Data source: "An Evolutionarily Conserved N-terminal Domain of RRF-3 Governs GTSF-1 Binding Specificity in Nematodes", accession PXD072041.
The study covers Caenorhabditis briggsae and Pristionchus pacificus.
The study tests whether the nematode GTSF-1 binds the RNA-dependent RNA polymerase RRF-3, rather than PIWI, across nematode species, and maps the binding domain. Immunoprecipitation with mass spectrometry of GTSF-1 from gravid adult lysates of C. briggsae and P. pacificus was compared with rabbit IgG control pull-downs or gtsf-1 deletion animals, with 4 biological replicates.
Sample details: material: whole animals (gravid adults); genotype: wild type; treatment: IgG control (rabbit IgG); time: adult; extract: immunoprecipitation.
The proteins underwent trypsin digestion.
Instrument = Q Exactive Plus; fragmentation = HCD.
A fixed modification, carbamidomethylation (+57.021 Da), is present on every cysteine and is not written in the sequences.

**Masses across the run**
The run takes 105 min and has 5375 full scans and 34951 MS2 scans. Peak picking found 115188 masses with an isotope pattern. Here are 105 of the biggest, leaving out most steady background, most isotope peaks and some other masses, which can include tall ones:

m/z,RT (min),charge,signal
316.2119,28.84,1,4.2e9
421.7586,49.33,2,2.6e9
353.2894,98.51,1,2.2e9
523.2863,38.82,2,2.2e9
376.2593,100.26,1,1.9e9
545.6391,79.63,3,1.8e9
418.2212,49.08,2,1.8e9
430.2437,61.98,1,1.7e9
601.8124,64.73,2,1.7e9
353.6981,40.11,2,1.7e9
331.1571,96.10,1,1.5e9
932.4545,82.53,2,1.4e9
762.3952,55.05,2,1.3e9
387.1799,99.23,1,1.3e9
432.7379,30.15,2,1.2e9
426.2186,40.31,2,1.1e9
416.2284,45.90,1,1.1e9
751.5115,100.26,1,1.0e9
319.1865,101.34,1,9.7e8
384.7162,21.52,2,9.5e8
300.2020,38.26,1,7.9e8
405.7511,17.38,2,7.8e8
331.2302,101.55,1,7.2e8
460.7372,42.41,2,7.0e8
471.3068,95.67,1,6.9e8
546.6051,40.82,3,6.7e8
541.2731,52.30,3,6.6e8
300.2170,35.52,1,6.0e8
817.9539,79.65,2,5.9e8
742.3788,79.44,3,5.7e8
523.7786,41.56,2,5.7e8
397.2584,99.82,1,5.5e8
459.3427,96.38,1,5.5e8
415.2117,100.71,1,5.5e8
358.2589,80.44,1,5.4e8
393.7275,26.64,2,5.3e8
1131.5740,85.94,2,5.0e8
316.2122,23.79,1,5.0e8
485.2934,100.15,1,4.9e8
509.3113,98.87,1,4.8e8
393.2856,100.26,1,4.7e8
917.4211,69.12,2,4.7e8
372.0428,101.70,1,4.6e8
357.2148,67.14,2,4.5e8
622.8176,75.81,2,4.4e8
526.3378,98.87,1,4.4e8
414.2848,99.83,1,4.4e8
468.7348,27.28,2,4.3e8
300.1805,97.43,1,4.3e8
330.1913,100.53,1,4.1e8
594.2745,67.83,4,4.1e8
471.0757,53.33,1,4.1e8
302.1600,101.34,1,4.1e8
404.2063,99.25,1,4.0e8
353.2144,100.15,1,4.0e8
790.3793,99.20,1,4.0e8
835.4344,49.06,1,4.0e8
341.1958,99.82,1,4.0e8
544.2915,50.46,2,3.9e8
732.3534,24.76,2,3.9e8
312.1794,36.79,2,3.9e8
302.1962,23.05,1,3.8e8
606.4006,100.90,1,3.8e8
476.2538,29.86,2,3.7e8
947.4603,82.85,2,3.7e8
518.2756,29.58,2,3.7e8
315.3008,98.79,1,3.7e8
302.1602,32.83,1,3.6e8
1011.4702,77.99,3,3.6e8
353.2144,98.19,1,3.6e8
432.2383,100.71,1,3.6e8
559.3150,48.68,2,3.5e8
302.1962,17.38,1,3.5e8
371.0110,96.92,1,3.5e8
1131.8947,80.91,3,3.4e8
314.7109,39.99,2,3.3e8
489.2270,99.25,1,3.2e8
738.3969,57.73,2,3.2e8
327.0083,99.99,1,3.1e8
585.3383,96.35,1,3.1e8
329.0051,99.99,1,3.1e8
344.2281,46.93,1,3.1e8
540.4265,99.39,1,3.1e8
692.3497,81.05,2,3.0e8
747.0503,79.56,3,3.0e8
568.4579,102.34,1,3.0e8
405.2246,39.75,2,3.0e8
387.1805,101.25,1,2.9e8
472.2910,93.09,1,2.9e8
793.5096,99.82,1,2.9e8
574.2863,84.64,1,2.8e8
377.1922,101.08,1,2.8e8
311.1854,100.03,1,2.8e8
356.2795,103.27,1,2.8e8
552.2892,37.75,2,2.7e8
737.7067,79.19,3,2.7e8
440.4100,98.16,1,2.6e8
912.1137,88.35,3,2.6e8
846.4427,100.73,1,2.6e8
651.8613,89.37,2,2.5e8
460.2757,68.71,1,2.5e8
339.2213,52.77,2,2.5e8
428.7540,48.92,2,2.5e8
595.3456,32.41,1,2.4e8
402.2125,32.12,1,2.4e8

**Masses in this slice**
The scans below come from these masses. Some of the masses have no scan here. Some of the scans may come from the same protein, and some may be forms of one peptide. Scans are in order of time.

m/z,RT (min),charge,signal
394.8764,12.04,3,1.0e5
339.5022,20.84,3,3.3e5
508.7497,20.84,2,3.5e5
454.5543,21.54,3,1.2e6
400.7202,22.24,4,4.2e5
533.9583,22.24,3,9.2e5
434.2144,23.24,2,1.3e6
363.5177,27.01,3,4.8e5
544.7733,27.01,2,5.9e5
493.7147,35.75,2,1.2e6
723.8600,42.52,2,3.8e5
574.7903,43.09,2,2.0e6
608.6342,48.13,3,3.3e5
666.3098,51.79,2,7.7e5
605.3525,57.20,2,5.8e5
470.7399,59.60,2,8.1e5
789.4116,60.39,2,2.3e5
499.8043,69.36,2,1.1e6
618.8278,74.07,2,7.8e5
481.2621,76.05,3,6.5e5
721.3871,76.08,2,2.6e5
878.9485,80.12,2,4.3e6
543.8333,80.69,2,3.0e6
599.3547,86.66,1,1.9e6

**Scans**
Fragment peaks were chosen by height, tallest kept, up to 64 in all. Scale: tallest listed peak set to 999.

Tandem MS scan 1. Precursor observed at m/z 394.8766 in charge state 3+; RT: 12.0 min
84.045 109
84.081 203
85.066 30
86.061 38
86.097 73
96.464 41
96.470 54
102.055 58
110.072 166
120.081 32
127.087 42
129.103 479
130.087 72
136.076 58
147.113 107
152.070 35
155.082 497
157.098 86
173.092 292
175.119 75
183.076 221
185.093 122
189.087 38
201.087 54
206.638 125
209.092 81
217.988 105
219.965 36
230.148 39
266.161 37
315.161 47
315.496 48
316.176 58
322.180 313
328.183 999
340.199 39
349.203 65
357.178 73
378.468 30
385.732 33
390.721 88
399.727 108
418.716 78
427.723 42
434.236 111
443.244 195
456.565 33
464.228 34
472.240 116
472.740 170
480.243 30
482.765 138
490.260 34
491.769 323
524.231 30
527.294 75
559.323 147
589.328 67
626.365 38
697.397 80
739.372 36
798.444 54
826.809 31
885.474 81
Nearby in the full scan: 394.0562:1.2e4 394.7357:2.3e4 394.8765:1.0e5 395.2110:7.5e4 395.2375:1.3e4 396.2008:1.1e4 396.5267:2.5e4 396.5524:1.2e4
Peak annotations: 147.113 [y1 +K], 206.638 [y3++ +HK], 527.294 [y4 +D], 626.365 [y5 +V], 697.397 [y6 +A], 349.203 [y6++], 798.444 [y7 +T], 399.727 [y7++], 885.474 [y8 +S], 443.244 [y8++], 491.769 [y9++ +P], 328.183 [y9+++], 201.087 [b2 +EA], 129.103 [y1-H2O], 130.087 [y1-NH3], 340.199 [y6-H2O++], 390.721 [y7-H2O++], 434.236 [y8-H2O++], 482.765 [y9-H2O++], 183.076 [b2-H2O], 102.055 [a1], 173.092 [a2], 357.178 [APST internal], 84.045 [E-H2O immonium], 84.081 [K-NH3 immonium], 110.072 [H immonium]
ID: EAPSTAVDHKK
Match confidence: near certain
Protein: ABC transporter domain-containing protein (WBGene00118063, A0A8R1YJP9, Pristionchus pacificus)

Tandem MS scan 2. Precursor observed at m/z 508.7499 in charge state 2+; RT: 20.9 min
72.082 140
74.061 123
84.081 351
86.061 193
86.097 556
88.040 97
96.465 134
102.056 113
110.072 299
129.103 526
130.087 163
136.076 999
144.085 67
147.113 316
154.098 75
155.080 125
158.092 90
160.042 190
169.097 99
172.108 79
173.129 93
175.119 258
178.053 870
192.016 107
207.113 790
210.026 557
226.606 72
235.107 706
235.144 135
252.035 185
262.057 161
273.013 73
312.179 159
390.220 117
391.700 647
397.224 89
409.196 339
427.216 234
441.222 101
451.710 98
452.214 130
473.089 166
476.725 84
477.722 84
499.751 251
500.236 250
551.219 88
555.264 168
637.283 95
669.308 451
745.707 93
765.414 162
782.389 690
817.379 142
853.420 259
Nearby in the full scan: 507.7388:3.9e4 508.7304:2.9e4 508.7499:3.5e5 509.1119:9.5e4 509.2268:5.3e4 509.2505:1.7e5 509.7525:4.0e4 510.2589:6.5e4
Peak annotations: 175.119 [y1 +R], 312.179 [y2 +H], 441.222 [y3 +E], 555.264 [y4 +N], 669.308 [y5 +N], 782.389 [y6 +L], 391.700 [y6++], 853.420 [y7 +A], 427.216 [y7++], 235.107 [b2 +YA], 158.092 [y1-NH3], 207.113 [a2], 499.751 [p-H2O++], 500.236 [p-NH3++], 86.097 [L/I immonium], 102.056 [E immonium], 110.072 [H immonium], 136.076 [Y immonium]
ID: YALNNEHR
Match confidence: near certain
Protein: Uncharacterized protein (WBGene00272010, A0A2A6BLJ0, Pristionchus pacificus)

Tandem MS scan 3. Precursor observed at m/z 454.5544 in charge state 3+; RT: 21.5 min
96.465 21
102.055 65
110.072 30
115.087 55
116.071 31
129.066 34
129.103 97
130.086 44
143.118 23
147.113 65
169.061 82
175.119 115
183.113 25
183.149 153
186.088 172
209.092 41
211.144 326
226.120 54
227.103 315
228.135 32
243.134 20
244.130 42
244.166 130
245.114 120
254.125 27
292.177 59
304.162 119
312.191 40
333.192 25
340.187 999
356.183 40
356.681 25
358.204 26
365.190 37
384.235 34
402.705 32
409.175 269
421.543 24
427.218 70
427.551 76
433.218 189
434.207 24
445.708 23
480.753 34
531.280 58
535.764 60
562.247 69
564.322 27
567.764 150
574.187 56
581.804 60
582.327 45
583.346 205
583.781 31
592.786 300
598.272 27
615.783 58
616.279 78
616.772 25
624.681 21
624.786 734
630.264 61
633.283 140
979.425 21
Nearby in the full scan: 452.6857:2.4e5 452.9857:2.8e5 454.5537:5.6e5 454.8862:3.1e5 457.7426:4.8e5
Peak annotations: 175.119 [y1 +R], 304.162 [y2 +E], 562.247 [y4 +EE], 633.283 [y5 +A], 567.764 [y9++], 624.786 [y10++ +N], 228.135 [b2 +IN], 384.235 [b3 +R], 365.190 [b6++ +PTM[Oxidation]], 535.764 [y9-CH4SO++], 592.786 [y10-CH4SO++], 615.783 [y10-H2O++], 616.279 [y10-NH3++], 564.322 [b5-H2O], 356.183 [b6-H2O++], 433.218 [p-CH4SO+++], 102.055 [E immonium]
ID: INRPTM[Oxidation]AEEER
Match confidence: near certain
Protein: ABC transporter domain-containing protein (WBGene00118063, A0A8R1YJP9, Pristionchus pacificus)

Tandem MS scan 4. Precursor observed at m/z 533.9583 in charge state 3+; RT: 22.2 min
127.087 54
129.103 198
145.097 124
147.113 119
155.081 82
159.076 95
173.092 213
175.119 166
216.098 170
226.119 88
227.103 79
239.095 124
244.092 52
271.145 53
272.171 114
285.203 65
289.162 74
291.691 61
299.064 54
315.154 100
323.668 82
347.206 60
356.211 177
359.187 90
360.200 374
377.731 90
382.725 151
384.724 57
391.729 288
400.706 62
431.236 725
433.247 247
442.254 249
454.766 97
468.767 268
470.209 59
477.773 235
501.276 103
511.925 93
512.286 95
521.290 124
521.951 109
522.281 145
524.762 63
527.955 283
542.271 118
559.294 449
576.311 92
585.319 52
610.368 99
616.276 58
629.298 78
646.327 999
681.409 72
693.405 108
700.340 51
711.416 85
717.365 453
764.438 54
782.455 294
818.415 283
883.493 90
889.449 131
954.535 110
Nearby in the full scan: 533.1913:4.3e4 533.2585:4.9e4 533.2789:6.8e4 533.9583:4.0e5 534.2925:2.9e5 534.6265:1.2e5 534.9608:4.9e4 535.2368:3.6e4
Peak annotations: 175.119 [y1 +R], 289.162 [y2 +N], 360.200 [y3 +A], 431.236 [y4 +A], 559.294 [y5 +Q], 646.327 [y6 +S], 323.668 [y6++], 717.365 [y7 +A], 359.187 [y7++], 818.415 [y8 +T], 889.449 [y9 +A], 285.203 [b2 +KR], 610.368 [b5 +PEV], 711.416 [b6 +T], 356.211 [b6++], 782.455 [b7 +A], 391.729 [b7++], 883.493 [b8 +T], 442.254 [b8++], 954.535 [b9 +A], 477.773 [b9++], 521.290 [b10++ +S], 585.319 [b11++ +Q], 542.271 [y5-NH3], 629.298 [y6-NH3], 315.154 [y6-NH3++], 700.340 [y7-NH3], 400.706 [y8-H2O++], 693.405 [b6-H2O], 347.206 [b6-H2O++], 764.438 [b7-H2O], 382.725 [b7-H2O++], 433.247 [b8-H2O++], 468.767 [b9-H2O++], 512.286 [b10-H2O++], 576.311 [b11-H2O++], 527.955 [p-H2O+++], 145.097 [TA-CO internal], 155.081 [TA-H2O internal], 159.076 [AS internal], 173.092 [TA internal], 216.098 [SQ internal], 227.103 [PE internal]
ID: KRPEVTATASQAANR
Match confidence: near certain
Protein: ABC transporter domain-containing protein (WBGene00118063, A0A8R1YJP9, Pristionchus pacificus)

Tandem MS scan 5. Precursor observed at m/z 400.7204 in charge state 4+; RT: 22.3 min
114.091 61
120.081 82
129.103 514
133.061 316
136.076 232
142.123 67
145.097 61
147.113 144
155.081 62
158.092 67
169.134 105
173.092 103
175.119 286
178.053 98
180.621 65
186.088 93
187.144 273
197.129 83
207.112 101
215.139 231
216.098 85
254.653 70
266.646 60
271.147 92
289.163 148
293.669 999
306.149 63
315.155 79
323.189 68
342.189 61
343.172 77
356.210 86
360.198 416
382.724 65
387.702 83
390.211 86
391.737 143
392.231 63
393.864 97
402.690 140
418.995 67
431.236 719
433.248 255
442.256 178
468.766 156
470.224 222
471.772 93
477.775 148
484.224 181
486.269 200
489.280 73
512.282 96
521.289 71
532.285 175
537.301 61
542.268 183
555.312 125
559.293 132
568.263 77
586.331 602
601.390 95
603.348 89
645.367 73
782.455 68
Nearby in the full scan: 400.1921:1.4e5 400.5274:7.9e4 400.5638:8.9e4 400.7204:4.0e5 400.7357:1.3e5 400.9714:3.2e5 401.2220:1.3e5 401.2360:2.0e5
The same neutral mass as scan 4, in a different charge state and at about the same time. Recurring here: that scan's b8++, b9++, b10++, y1, y2, y3, y4 and y5.
Peak annotations: 175.119 [y1 +R], 289.163 [y2 +N], 360.198 [y3 +A], 431.236 [y4 +A], 559.293 [y5 +Q], 356.210 [b6++], 782.455 [b7 +A], 442.256 [b8++ +T], 477.775 [b9++ +A], 521.289 [b10++ +S], 158.092 [y1-NH3], 342.189 [y3-H2O], 343.172 [y3-NH3], 542.268 [y5-NH3], 315.155 [y6-NH3++], 382.724 [b7-H2O++], 433.248 [b8-H2O++], 468.766 [b9-H2O++], 512.282 [b10-H2O++]
ID: KRPEVTATASQAANR
Match confidence: near certain
Protein: ABC transporter domain-containing protein (WBGene00118063, A0A8R1YJP9, Pristionchus pacificus)

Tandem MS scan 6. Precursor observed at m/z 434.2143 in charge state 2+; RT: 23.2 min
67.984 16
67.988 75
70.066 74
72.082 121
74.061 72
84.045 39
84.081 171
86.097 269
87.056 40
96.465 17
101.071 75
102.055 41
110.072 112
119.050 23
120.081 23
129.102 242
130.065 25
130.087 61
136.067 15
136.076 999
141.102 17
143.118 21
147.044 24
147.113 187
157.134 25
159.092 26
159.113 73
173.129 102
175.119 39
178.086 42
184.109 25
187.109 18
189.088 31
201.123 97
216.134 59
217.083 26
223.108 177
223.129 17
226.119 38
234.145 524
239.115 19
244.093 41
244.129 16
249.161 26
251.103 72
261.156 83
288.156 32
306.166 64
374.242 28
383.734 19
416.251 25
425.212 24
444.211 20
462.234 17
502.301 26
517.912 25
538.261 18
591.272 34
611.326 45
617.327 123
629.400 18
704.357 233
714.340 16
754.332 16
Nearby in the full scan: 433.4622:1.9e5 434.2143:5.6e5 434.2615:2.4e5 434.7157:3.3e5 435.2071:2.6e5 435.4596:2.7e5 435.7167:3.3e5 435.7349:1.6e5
Peak annotations: 147.113 [y1 +K], 261.156 [y2 +N], 374.242 [y3 +L], 502.301 [y4 +Q], 617.327 [y5 +D], 704.357 [y6 +S], 251.103 [b2 +YS], 129.102 [y1-H2O], 130.087 [y1-NH3], 244.129 [y2-NH3], 223.108 [a2], 425.212 [p-H2O++], 244.093 [DQ internal], 444.211 [SDQL internal], 84.045 [Q-NH3 immonium], 84.081 [K-NH3 immonium], 86.097 [L/I immonium], 87.056 [N immonium], 101.071 [Q immonium], 136.076 [Y immonium]
ID: YSDQLNK
Match confidence: very likely
Protein: ABC transporter domain-containing protein (WBGene00118063, A0A8R1YJP9, Pristionchus pacificus)

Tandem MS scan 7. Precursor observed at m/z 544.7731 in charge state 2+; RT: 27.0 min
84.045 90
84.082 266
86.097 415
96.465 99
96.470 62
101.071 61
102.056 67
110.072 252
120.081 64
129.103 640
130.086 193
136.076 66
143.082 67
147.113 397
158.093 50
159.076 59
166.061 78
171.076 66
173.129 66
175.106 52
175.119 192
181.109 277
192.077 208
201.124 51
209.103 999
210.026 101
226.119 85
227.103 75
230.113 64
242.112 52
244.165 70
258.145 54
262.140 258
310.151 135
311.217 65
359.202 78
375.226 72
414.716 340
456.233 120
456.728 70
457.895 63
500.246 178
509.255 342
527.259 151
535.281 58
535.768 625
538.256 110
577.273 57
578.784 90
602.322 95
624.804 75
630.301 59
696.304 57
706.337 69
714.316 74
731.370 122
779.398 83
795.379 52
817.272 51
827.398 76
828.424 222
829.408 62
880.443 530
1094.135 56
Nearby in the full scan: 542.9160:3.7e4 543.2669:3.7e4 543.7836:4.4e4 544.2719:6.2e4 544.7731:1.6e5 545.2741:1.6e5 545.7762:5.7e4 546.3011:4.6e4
Peak annotations: 147.113 [y1 +K], 262.140 [y2 +D], 375.226 [y3 +I], 779.398 [y6 +QEF], 880.443 [y7 +T], 509.255 [y8++ +H], 209.103 [b2 +AH], 310.151 [b3 +T], 714.316 [b6 +QEF], 827.398 [b7 +I], 129.103 [y1-H2O], 130.086 [y1-NH3], 500.246 [y8-H2O++], 696.304 [b6-H2O], 181.109 [a2], 535.768 [p-H2O++], 230.113 [TQ internal], 84.045 [E-H2O immonium], 84.082 [K-NH3 immonium], 86.097 [L/I immonium], 101.071 [Q immonium], 102.056 [E immonium], 110.072 [H immonium], 120.081 [F immonium]
ID: AHTQEFIDK
Match confidence: near certain
Protein: ABC transporter domain-containing protein (WBGene00118063, A0A8R1YJP9, Pristionchus pacificus)

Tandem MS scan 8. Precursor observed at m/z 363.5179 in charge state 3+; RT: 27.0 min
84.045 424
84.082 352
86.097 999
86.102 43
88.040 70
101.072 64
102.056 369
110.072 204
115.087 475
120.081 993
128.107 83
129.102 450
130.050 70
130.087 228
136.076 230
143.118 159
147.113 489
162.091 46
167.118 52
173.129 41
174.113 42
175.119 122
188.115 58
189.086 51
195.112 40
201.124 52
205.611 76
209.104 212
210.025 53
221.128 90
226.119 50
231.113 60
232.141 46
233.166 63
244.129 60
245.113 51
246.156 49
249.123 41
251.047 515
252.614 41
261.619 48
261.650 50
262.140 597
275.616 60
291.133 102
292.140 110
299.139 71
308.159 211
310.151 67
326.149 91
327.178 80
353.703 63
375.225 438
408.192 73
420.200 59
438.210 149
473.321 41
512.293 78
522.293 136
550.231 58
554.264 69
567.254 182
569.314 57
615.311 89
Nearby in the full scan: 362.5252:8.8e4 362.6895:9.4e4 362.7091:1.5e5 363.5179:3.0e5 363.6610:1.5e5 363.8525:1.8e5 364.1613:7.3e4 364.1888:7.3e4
Same neutral mass as scan 7, at another charge and at about the same time. Recurring here: scan 7's b2, b3, y1, y2 and y3.
Peak annotations: 147.113 [y1 +K], 262.140 [y2 +D], 375.225 [y3 +I], 188.115 [y3++], 522.293 [y4 +F], 261.650 [y4++], 209.104 [b2 +AH], 310.151 [b3 +T], 438.210 [b4 +Q], 567.254 [b5 +E], 129.102 [y1-H2O], 130.087 [y1-NH3], 244.129 [y2-H2O], 245.113 [y2-NH3], 292.140 [b3-H2O], 420.200 [b4-H2O], 550.231 [b5-NH3], 275.616 [b5-NH3++], 84.045 [E-H2O immonium], 84.082 [K-NH3 immonium], 86.097 [L/I immonium], 88.040 [D immonium], 101.072 [Q immonium], 102.056 [E immonium], 110.072 [H immonium], 120.081 [F immonium]
ID: AHTQEFIDK
Match confidence: near certain
Protein: ABC transporter domain-containing protein (WBGene00118063, A0A8R1YJP9, Pristionchus pacificus)

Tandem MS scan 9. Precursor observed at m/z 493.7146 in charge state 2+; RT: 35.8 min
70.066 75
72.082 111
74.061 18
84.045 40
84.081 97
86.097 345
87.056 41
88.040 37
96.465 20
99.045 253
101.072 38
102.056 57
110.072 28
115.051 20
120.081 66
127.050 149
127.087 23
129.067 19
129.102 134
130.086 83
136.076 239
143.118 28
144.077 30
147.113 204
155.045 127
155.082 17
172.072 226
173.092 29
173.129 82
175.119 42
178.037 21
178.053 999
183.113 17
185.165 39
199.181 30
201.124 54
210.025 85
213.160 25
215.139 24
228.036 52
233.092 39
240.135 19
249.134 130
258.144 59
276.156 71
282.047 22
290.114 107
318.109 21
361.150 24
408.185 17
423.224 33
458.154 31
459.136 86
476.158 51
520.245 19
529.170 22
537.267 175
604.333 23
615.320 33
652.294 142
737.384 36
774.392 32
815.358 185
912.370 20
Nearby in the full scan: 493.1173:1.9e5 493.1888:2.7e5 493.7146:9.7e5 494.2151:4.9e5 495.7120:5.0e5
Peak annotations: 147.113 [y1 +K], 276.156 [y2 +E], 423.224 [y3 +F], 537.267 [y4 +N], 652.294 [y5 +D], 815.358 [y6 +Y], 408.185 [y6++], 172.072 [b2 +GN], 129.102 [y1-H2O], 130.086 [y1-NH3], 258.144 [y2-H2O], 520.245 [y4-NH3], 912.370 [y7-NH3], 155.045 [b2-NH3], 318.109 [b3-NH3], 144.077 [a2], 84.045 [E-H2O immonium], 84.081 [K-NH3 immonium], 87.056 [N immonium], 88.040 [D immonium], 102.056 [E immonium], 120.081 [F immonium], 136.076 [Y immonium]
ID: GNYDNFEK
Match confidence: near certain
Protein: ABC transporter domain-containing protein (WBGene00118063, A0A8R1YJP9, Pristionchus pacificus)

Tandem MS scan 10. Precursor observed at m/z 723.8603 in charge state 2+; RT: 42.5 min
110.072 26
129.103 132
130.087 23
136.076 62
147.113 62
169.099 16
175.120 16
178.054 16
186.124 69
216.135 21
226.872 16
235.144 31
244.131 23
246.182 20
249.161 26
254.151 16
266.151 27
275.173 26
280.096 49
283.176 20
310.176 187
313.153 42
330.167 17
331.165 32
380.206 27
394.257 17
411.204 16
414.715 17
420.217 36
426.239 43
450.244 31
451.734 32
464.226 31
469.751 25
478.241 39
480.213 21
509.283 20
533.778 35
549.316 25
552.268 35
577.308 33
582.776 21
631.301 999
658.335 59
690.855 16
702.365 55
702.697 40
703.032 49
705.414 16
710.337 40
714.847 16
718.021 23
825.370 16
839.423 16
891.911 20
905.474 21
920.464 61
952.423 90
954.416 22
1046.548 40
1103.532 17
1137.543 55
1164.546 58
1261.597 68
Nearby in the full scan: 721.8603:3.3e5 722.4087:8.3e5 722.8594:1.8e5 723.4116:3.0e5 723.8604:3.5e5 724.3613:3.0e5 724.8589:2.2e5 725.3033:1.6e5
Peak annotations: 147.113 [y1 +K], 310.176 [y2 +Y], 710.337 [y6], 825.370 [y7 +N[Deamidated]], 954.416 [y8 +E], 1164.546 [y10 +PI], 582.776 [y10++], 1261.597 [y11 +P], 631.301 [y11++], 186.124 [b2 +GK], 283.176 [b3 +P], 1137.543 [b11], 129.103 [y1-H2O], 130.087 [y1-NH3], 169.099 [b2-NH3], 266.151 [b3-NH3], 552.268 [PPIEN[Deamidated] internal], 136.076 [Y immonium]
ID: GKPPIEN[Deamidated]GEVDYK
Match confidence: near certain
Protein: Mlc-2 (WBGene00272392, A0A2A6D121, Pristionchus pacificus)

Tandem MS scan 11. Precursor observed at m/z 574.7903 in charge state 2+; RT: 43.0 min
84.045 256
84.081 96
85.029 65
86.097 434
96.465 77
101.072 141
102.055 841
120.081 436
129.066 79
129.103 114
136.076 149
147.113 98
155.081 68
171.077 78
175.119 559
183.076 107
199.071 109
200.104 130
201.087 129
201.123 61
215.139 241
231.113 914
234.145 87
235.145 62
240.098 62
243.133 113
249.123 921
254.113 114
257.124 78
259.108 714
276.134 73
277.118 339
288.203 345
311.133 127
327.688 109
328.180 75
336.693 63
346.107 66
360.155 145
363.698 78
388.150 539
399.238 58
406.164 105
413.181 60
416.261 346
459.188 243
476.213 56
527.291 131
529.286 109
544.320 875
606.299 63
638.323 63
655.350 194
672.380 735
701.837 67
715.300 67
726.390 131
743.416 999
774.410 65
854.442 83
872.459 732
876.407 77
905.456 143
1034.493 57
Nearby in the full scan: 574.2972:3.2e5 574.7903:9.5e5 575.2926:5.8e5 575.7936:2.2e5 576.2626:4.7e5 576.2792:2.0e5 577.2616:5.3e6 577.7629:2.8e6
Peak annotations: 175.119 [y1 +R], 288.203 [y2 +L], 416.261 [y3 +Q], 544.320 [y4 +Q], 672.380 [y5 +Q], 336.693 [y5++], 743.416 [y6 +A], 872.459 [y7 +E], 277.118 [b2 +EF], 406.164 [b3 +E], 399.238 [y3-NH3], 527.291 [y4-NH3], 655.350 [y5-NH3], 328.180 [y5-NH3++], 726.390 [y6-NH3], 363.698 [y6-NH3++], 854.442 [y7-H2O], 259.108 [b2-H2O], 388.150 [b3-H2O], 459.188 [b4-H2O], 715.300 [b6-H2O], 102.055 [a1], 249.123 [a2], 183.076 [EA-H2O internal], 200.104 [AQ internal], 201.087 [EA internal], 257.124 [QQ internal], 476.213 [FEAQ internal], 84.045 [E-H2O immonium], 86.097 [L/I immonium], 101.072 [Q immonium], 120.081 [F immonium]
ID: EFEAQQQLR
Match confidence: near certain
Protein: ABC transporter domain-containing protein (WBGene00118063, A0A8R1YJP9, Pristionchus pacificus)

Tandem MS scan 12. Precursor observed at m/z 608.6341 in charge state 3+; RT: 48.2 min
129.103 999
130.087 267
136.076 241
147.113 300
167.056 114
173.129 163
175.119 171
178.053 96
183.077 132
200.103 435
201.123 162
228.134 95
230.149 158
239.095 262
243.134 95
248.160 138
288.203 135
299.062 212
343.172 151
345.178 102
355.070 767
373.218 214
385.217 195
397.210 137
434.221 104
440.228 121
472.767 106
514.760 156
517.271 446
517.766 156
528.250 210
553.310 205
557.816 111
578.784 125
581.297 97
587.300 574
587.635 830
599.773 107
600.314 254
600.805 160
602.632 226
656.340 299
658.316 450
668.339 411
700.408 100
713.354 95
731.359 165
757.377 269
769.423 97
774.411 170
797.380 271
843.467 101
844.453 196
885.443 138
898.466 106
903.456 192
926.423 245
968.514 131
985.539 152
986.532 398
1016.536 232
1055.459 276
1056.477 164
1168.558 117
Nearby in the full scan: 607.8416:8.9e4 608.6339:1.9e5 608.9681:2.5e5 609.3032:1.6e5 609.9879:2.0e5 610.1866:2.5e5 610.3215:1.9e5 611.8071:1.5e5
Peak annotations: 147.113 [y1 +K], 528.250 [y4 +AM[Oxidation]Y], 656.340 [y5 +K], 769.423 [y6 +I], 385.217 [y6++], 898.466 [y7 +E], 578.784 [y9++ +EE], 343.172 [b3 +RGE], 440.228 [b4 +P], 553.310 [b5 +L], 668.339 [b6 +D], 797.380 [b7 +E], 926.423 [b8 +E], 1055.459 [b9 +E], 1168.558 [b10 +I], 129.103 [y1-H2O], 130.087 [y1-NH3], 587.300 [p-CH4SO+++], 602.632 [p-H2O+++], 397.210 [GEPL internal], 136.076 [Y immonium], 587.635 [p-CH4SO+++ isotope]
ID: RGEPLDEEEIKAM[Oxidation]YK
Match confidence: near certain
Protein: Mlc-2 (WBGene00272392, A0A2A6D121, Pristionchus pacificus)

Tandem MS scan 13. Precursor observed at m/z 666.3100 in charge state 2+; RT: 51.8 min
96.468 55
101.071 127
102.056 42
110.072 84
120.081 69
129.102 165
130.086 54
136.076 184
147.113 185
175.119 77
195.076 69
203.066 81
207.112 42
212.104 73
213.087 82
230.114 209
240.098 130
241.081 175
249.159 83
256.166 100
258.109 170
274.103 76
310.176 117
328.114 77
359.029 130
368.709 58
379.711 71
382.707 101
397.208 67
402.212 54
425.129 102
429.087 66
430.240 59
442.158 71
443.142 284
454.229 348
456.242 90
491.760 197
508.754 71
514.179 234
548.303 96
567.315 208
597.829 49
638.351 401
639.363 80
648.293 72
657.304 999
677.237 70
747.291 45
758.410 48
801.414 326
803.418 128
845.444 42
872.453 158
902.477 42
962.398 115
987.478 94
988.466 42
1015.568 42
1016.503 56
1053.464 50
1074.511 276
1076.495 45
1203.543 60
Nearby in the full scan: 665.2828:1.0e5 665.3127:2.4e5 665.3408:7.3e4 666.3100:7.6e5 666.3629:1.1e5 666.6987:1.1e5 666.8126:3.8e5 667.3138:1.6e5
Peak annotations: 147.113 [y1 +K], 310.176 [y2 +Y], 397.208 [y3 +S], 454.229 [y4 +G], 567.315 [y5 +I], 638.351 [y6 +A], 801.414 [y7 +Y], 872.453 [y8 +A], 987.478 [y9 +D], 1074.511 [y10 +S], 1203.543 [y11 +E], 258.109 [b2 +QE], 129.102 [y1-H2O], 130.086 [y1-NH3], 240.098 [b2-H2O], 241.081 [b2-NH3], 328.114 [b3-NH3], 442.158 [b4-H2O], 443.142 [b4-NH3], 514.179 [b5-NH3], 677.237 [b6-NH3], 747.291 [b7-H2O], 101.071 [a1], 230.114 [a2], 657.304 [p-H2O++], 203.066 [SD internal], 274.103 [SDA internal], 102.056 [E immonium], 136.076 [Y immonium]
ID: QESDAYAIGSYK
Match confidence: near certain
Protein: Uncharacterized protein (WBGene00305152, A0A8R1V6M9, Pristionchus pacificus)

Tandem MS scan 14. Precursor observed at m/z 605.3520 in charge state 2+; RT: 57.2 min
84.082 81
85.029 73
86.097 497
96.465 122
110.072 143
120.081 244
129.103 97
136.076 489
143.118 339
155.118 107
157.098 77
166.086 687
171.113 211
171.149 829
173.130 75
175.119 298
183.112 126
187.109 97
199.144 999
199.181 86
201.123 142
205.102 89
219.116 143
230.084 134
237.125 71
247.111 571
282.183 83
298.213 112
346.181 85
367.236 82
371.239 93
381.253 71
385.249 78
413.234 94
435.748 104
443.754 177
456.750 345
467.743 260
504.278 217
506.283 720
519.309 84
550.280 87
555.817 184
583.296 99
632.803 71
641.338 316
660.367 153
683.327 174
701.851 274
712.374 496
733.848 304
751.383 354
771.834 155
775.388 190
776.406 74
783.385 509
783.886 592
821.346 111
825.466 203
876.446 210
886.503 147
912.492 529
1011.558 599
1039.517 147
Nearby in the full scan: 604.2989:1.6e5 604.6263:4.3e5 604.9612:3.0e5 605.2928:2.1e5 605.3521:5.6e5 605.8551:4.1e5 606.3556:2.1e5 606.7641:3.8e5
Peak annotations: 175.119 [y1 +R], 504.278 [y4 +SLE], 641.338 [y5 +H], 712.374 [y6 +A], 825.466 [y7 +L], 413.234 [y7++], 912.492 [y8 +S], 456.750 [y8++], 1011.558 [y9 +V], 506.283 [y9++], 555.817 [y10++ +V], 199.144 [b2 +VV], 298.213 [b3 +V], 385.249 [b4 +S], 367.236 [b4-H2O], 171.149 [a2], 173.130 [SL-CO internal], 183.112 [SL-H2O internal], 187.109 [VS internal], 201.123 [SL internal], 86.097 [L/I immonium], 110.072 [H immonium]
ID: VVVSLAHSLER
Match confidence: near certain
Protein: Uncharacterized protein (WBGene00305152, A0A8R1V6M9, Pristionchus pacificus)

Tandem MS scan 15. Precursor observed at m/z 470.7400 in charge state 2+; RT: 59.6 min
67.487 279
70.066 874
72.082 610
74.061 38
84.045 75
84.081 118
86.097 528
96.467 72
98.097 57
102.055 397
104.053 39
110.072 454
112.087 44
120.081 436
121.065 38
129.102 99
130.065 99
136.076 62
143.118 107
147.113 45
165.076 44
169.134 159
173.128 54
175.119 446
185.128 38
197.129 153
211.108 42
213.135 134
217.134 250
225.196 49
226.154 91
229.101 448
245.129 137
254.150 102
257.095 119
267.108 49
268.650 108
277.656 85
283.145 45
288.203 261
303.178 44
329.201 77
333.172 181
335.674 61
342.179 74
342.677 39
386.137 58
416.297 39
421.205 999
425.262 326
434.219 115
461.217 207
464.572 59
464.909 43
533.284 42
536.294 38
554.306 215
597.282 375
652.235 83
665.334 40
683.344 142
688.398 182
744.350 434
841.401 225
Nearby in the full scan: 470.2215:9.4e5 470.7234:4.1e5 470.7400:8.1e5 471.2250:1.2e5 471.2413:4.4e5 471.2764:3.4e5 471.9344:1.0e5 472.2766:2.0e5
Peak annotations: 175.119 [y1 +R], 303.178 [y2 +Q], 434.219 [y3 +M], 597.282 [y4 +Y], 744.350 [y5 +F], 841.401 [y6 +P], 421.205 [y6++], 197.129 [b2 +VP], 169.134 [a2], 217.134 [PF-CO internal], 245.129 [PF internal], 70.066 [P immonium], 72.082 [V immonium], 84.045 [Q-NH3 immonium], 104.053 [M immonium], 112.087 [R-NH3 immonium], 120.081 [F immonium], 136.076 [Y immonium]
ID: VPFYMQR
Match confidence: near certain
Protein: Uncharacterized protein (WBGene00305152, A0A8R1V6M9, Pristionchus pacificus)

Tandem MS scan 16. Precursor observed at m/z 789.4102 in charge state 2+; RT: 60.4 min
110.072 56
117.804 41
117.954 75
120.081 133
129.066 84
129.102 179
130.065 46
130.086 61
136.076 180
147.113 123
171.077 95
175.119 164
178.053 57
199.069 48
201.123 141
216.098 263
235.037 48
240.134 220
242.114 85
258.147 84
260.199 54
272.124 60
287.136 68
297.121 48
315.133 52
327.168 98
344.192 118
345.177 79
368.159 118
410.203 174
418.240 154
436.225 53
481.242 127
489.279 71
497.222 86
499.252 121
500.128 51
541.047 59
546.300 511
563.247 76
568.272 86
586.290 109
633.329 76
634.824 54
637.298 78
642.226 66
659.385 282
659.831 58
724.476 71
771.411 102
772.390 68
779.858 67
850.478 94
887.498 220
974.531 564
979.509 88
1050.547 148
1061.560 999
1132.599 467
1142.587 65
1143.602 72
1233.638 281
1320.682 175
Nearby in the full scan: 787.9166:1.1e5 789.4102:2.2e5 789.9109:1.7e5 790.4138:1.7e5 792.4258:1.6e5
Peak annotations: 175.119 [y1 +R], 418.240 [y4 +TAA], 489.279 [y5 +A], 546.300 [y6 +G], 659.385 [y7 +L], 887.498 [y9 +VE], 974.531 [y10 +S], 1061.560 [y11 +S], 1132.599 [y12 +A], 1233.638 [y13 +T], 1320.682 [y14 +S], 258.147 [b3 +GSL], 345.177 [b4 +S], 240.134 [b3-H2O], 327.168 [b4-H2O], 499.252 [b6-H2O], 586.290 [b7-H2O], 772.390 [b9-H2O], 129.066 [GA internal], 201.123 [SL internal]
ID: GSLSTASSVELGATAAR
Match confidence: near certain
Protein: Uncharacterized protein (WBGene00305152, A0A8R1V6M9, Pristionchus pacificus)

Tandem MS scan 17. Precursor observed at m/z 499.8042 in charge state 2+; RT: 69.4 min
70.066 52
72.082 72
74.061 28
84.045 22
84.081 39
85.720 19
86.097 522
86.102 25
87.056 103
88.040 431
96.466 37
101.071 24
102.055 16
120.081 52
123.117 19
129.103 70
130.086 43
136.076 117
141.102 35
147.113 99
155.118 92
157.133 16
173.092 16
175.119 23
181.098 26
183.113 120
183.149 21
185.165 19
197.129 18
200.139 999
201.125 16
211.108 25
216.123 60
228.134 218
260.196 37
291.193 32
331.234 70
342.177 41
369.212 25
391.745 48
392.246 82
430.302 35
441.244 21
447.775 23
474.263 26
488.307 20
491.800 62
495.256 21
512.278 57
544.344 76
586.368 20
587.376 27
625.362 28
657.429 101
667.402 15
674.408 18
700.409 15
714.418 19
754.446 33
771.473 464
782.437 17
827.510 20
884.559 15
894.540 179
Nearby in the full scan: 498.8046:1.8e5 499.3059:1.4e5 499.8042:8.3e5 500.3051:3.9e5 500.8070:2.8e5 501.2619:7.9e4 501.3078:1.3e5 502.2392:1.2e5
Peak annotations: 147.113 [y1 +K], 260.196 [y2 +I], 331.234 [y3 +A], 430.302 [y4 +V], 544.344 [y5 +N], 657.429 [y6 +L], 771.473 [y7 +N], 884.559 [y8 +I], 228.134 [b2 +NI], 342.177 [b3 +N], 129.103 [y1-H2O], 130.086 [y1-NH3], 754.446 [y7-NH3], 211.108 [b2-NH3], 87.056 [a1], 200.139 [a2], 441.244 [NLNV internal], 72.082 [V immonium], 84.081 [K-NH3 immonium], 86.097 [L/I immonium]
ID: NINLNVAIK
Match confidence: near certain
Protein: ABC transporter domain-containing protein (WBGene00118063, A0A8R1YJP9, Pristionchus pacificus)

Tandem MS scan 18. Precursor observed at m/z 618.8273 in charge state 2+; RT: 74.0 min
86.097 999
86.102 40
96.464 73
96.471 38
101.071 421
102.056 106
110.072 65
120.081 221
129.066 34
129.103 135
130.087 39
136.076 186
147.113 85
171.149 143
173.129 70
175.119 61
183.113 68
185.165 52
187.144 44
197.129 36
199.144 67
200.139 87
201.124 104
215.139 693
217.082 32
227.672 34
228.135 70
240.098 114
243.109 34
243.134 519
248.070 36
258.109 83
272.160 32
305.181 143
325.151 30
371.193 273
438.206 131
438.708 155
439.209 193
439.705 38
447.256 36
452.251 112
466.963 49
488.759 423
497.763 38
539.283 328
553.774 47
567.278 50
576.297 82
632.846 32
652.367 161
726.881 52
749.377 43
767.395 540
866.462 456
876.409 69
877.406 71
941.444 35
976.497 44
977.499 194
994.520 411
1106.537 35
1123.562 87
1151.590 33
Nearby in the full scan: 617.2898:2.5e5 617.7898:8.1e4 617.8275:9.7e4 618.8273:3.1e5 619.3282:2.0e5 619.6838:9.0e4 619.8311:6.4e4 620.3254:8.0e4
Peak annotations: 147.113 [y1 +K], 305.181 [y3 +GT], 452.251 [y4 +F], 539.283 [y5 +S], 652.367 [y6 +I], 767.395 [y7 +D], 866.462 [y8 +V], 994.520 [y9 +Q], 497.763 [y9++], 1123.562 [y10 +E], 243.134 [b2 +LE], 371.193 [b3 +Q], 129.103 [y1-H2O], 130.087 [y1-NH3], 749.377 [y7-H2O], 977.499 [y9-NH3], 488.759 [y9-H2O++], 1106.537 [y10-NH3], 553.774 [y10-NH3++], 567.278 [b5-H2O], 215.139 [a2], 173.129 [IS-CO internal], 183.113 [IS-H2O internal], 200.139 [QV-CO internal], 201.124 [IS internal], 228.135 [QV internal], 240.098 [EQ-H2O internal], 258.109 [EQ internal], 86.097 [L/I immonium], 101.071 [Q immonium], 102.056 [E immonium], 120.081 [F immonium]
ID: LEQVDISFGTK
Match confidence: near certain
Protein: ABC transporter domain-containing protein (WBGene00118063, A0A8R1YJP9, Pristionchus pacificus)

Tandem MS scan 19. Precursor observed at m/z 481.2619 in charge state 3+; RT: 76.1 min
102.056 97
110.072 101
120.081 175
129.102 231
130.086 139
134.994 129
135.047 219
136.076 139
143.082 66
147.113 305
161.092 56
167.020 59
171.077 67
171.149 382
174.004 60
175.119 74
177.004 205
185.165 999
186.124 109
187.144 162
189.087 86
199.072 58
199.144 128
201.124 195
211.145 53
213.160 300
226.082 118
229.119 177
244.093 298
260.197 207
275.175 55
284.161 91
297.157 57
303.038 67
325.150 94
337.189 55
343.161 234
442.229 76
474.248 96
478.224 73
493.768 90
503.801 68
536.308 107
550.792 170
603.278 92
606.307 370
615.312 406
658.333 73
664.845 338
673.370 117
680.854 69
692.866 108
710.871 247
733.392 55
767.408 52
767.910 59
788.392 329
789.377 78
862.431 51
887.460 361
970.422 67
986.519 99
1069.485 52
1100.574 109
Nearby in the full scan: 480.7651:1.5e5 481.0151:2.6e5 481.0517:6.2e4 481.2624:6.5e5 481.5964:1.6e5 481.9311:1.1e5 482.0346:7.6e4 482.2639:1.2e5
Peak annotations: 147.113 [y1 +K], 260.197 [y2 +L], 536.308 [y4 +FE], 673.370 [y5 +H], 337.189 [y5++], 788.392 [y6 +D], 887.460 [y7 +V], 986.519 [y8 +V], 493.768 [y8++], 1100.574 [y9 +N], 550.792 [y9++], 615.312 [y10++ +E], 664.845 [y11++ +V], 213.160 [b2 +IV], 129.102 [y1-H2O], 130.086 [y1-NH3], 606.307 [y10-H2O++], 185.165 [a2], 171.149 [VV-CO internal], 199.144 [VV internal], 201.124 [VE-CO internal], 226.082 [EN-H2O internal], 229.119 [VE internal], 244.093 [EN internal], 325.150 [VEN-H2O internal], 343.161 [VEN internal], 442.229 [VENV internal], 102.056 [E immonium], 110.072 [H immonium], 120.081 [F immonium]
ID: IVENVVDHFELK
Match confidence: near certain
Protein: Uncharacterized protein (WBGene00272010, A0A2A6BLJ0, Pristionchus pacificus)

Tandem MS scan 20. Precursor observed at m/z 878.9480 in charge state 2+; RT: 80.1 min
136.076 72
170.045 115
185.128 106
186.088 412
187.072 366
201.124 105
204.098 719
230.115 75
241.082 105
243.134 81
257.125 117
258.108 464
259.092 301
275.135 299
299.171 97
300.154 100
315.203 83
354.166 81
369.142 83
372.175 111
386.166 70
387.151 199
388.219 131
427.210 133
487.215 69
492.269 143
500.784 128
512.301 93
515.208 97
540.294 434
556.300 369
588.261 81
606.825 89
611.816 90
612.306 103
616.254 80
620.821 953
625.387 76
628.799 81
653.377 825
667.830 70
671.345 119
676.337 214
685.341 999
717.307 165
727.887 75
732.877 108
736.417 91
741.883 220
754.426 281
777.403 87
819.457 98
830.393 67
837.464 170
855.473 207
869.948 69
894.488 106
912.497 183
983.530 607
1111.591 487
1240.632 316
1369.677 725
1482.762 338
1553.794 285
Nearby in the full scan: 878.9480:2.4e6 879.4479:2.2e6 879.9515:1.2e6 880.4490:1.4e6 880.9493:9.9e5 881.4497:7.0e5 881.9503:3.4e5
Peak annotations: 204.098 [y2 +NA], 275.135 [y3 +A], 388.219 [y4 +L], 427.210 [b4], 540.294 [b5 +L], 653.377 [b6 +I], 754.426 [b7 +T], 855.473 [b8 +T], 912.497 [b9 +G], 983.530 [b10 +A], 492.269 [b10++], 1111.591 [b11 +Q], 556.300 [b11++], 1240.632 [b12 +E], 620.821 [b12++], 1369.677 [b13 +E], 685.341 [b13++], 1482.762 [b14 +L], 741.883 [b14++], 1553.794 [b15 +A], 777.403 [b15++], 186.088 [y2-H2O], 187.072 [y2-NH3], 257.125 [y3-H2O], 258.108 [y3-NH3], 736.417 [b7-H2O], 837.464 [b8-H2O], 894.488 [b9-H2O], 611.816 [b12-H2O++], 612.306 [b12-NH3++], 676.337 [b13-H2O++], 732.877 [b14-H2O++], 512.301 [a5], 625.387 [a6], 869.948 [p-H2O++], 185.128 [LA internal], 230.115 [TGA internal], 241.082 [EE-H2O internal], 243.134 [EL internal], 259.092 [EE internal], 299.171 [LAN internal], 354.166 [EEL-H2O internal], 369.142 [QEE-H2O internal], 372.175 [EEL internal], 386.166 [GAQE internal], 387.151 [QEE internal]
ID: AFAHLITTGAQEELANA
Match confidence: near certain
Protein: Mlc-2 (WBGene00272392, A0A2A6D121, Pristionchus pacificus)

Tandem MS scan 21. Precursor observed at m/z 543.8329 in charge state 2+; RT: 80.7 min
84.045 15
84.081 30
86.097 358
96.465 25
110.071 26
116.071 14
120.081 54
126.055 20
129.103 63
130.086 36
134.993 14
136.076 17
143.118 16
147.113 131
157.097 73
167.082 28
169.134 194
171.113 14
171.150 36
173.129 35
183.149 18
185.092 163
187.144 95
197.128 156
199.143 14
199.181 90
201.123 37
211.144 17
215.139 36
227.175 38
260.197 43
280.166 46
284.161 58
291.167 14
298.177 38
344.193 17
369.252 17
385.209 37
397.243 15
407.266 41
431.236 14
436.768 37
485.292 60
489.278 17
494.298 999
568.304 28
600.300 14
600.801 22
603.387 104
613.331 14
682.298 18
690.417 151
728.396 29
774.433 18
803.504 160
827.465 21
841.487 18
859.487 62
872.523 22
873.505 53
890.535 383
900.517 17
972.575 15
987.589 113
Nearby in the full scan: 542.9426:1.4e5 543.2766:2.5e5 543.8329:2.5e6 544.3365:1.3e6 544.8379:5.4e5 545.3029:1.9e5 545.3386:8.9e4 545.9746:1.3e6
Peak annotations: 147.113 [y1 +K], 260.197 [y2 +I], 407.266 [y3 +F], 603.387 [y5 +PV], 690.417 [y6 +S], 803.504 [y7 +L], 890.535 [y8 +S], 987.589 [y9 +P], 494.298 [y9++], 197.128 [b2 +VP], 284.161 [b3 +S], 397.243 [b4 +L], 827.465 [b8], 129.103 [y1-H2O], 130.086 [y1-NH3], 872.523 [y8-H2O], 873.505 [y8-NH3], 436.768 [y8-H2O++], 485.292 [y9-H2O++], 169.134 [a2], 369.252 [a4], 157.097 [PS-CO internal], 167.082 [PS-H2O internal], 173.129 [SL-CO internal], 185.092 [PS internal], 201.123 [SL internal], 280.166 [PSL-H2O internal], 298.177 [PSL internal], 385.209 [PSLS internal], 84.081 [K-NH3 immonium], 86.097 [L/I immonium], 120.081 [F immonium]
ID: VPSLSPVFIK
Match confidence: near certain
Protein: Uncharacterized protein (WBGene00305152, A0A8R1V6M9, Pristionchus pacificus)

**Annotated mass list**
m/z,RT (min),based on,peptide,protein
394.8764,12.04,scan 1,EAPSTAVDHKK,ABC transporter domain-containing protein (A0A8R1YJP9)
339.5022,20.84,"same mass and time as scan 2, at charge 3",YALNNEHR,Uncharacterized protein (A0A2A6BLJ0)
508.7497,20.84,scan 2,YALNNEHR,Uncharacterized protein (A0A2A6BLJ0)
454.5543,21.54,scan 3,INRPTM[Oxidation]AEEER,ABC transporter domain-containing protein (A0A8R1YJP9)
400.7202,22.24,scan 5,KRPEVTATASQAANR,ABC transporter domain-containing protein (A0A8R1YJP9)
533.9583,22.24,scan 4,KRPEVTATASQAANR,ABC transporter domain-containing protein (A0A8R1YJP9)
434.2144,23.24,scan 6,YSDQLNK,ABC transporter domain-containing protein (A0A8R1YJP9)
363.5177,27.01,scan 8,AHTQEFIDK,ABC transporter domain-containing protein (A0A8R1YJP9)
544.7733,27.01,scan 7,AHTQEFIDK,ABC transporter domain-containing protein (A0A8R1YJP9)
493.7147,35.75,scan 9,GNYDNFEK,ABC transporter domain-containing protein (A0A8R1YJP9)
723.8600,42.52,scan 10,GKPPIEN[Deamidated]GEVDYK,Mlc-2 (A0A2A6D121)
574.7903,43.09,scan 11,EFEAQQQLR,ABC transporter domain-containing protein (A0A8R1YJP9)
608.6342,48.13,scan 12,RGEPLDEEEIKAM[Oxidation]YK,Mlc-2 (A0A2A6D121)
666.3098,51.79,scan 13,QESDAYAIGSYK,Uncharacterized protein (A0A8R1V6M9)
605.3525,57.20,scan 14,VVVSLAHSLER,Uncharacterized protein (A0A8R1V6M9)
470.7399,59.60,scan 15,VPFYMQR,Uncharacterized protein (A0A8R1V6M9)
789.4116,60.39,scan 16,GSLSTASSVELGATAAR,Uncharacterized protein (A0A8R1V6M9)
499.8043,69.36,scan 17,NINLNVAIK,ABC transporter domain-containing protein (A0A8R1YJP9)
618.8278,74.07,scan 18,LEQVDISFGTK,ABC transporter domain-containing protein (A0A8R1YJP9)
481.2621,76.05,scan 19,IVENVVDHFELK,Uncharacterized protein (A0A2A6BLJ0)
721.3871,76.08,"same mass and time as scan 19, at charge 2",IVENVVDHFELK,Uncharacterized protein (A0A2A6BLJ0)
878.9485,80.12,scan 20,AFAHLITTGAQEELANA,Mlc-2 (A0A2A6D121)
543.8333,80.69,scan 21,VPSLSPVFIK,Uncharacterized protein (A0A8R1V6M9)
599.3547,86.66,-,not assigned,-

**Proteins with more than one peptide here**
- Scans 1, 3, 4, 5, 6, 7, 8, 9, 11, 17 and 18: 9 peptides of ABC transporter domain-containing protein (WBGene00118063, A0A8R1YJP9, Pristionchus pacificus). These scans cover residues 118-128, 153-176, 180-190, 275-285, 288-294, 411-418 and 430-447 of its 711 residues.
- Scans 2 and 19: 2 peptides of Uncharacterized protein (WBGene00272010, A0A2A6BLJ0, Pristionchus pacificus). These scans cover residues 113-124 and 141-148 of its 342 residues.
- Scans 10, 12 and 20: 3 peptides of Mlc-2 (WBGene00272392, A0A2A6D121, Pristionchus pacificus). These scans cover residues 154-198 of its 198 residues.
- Scans 13, 14, 15, 16 and 21: 5 peptides of Uncharacterized protein (WBGene00305152, A0A8R1V6M9, Pristionchus pacificus). These scans cover residues 24-40, 126-132, 176-187, 231-240 and 357-367 of its 390 residues.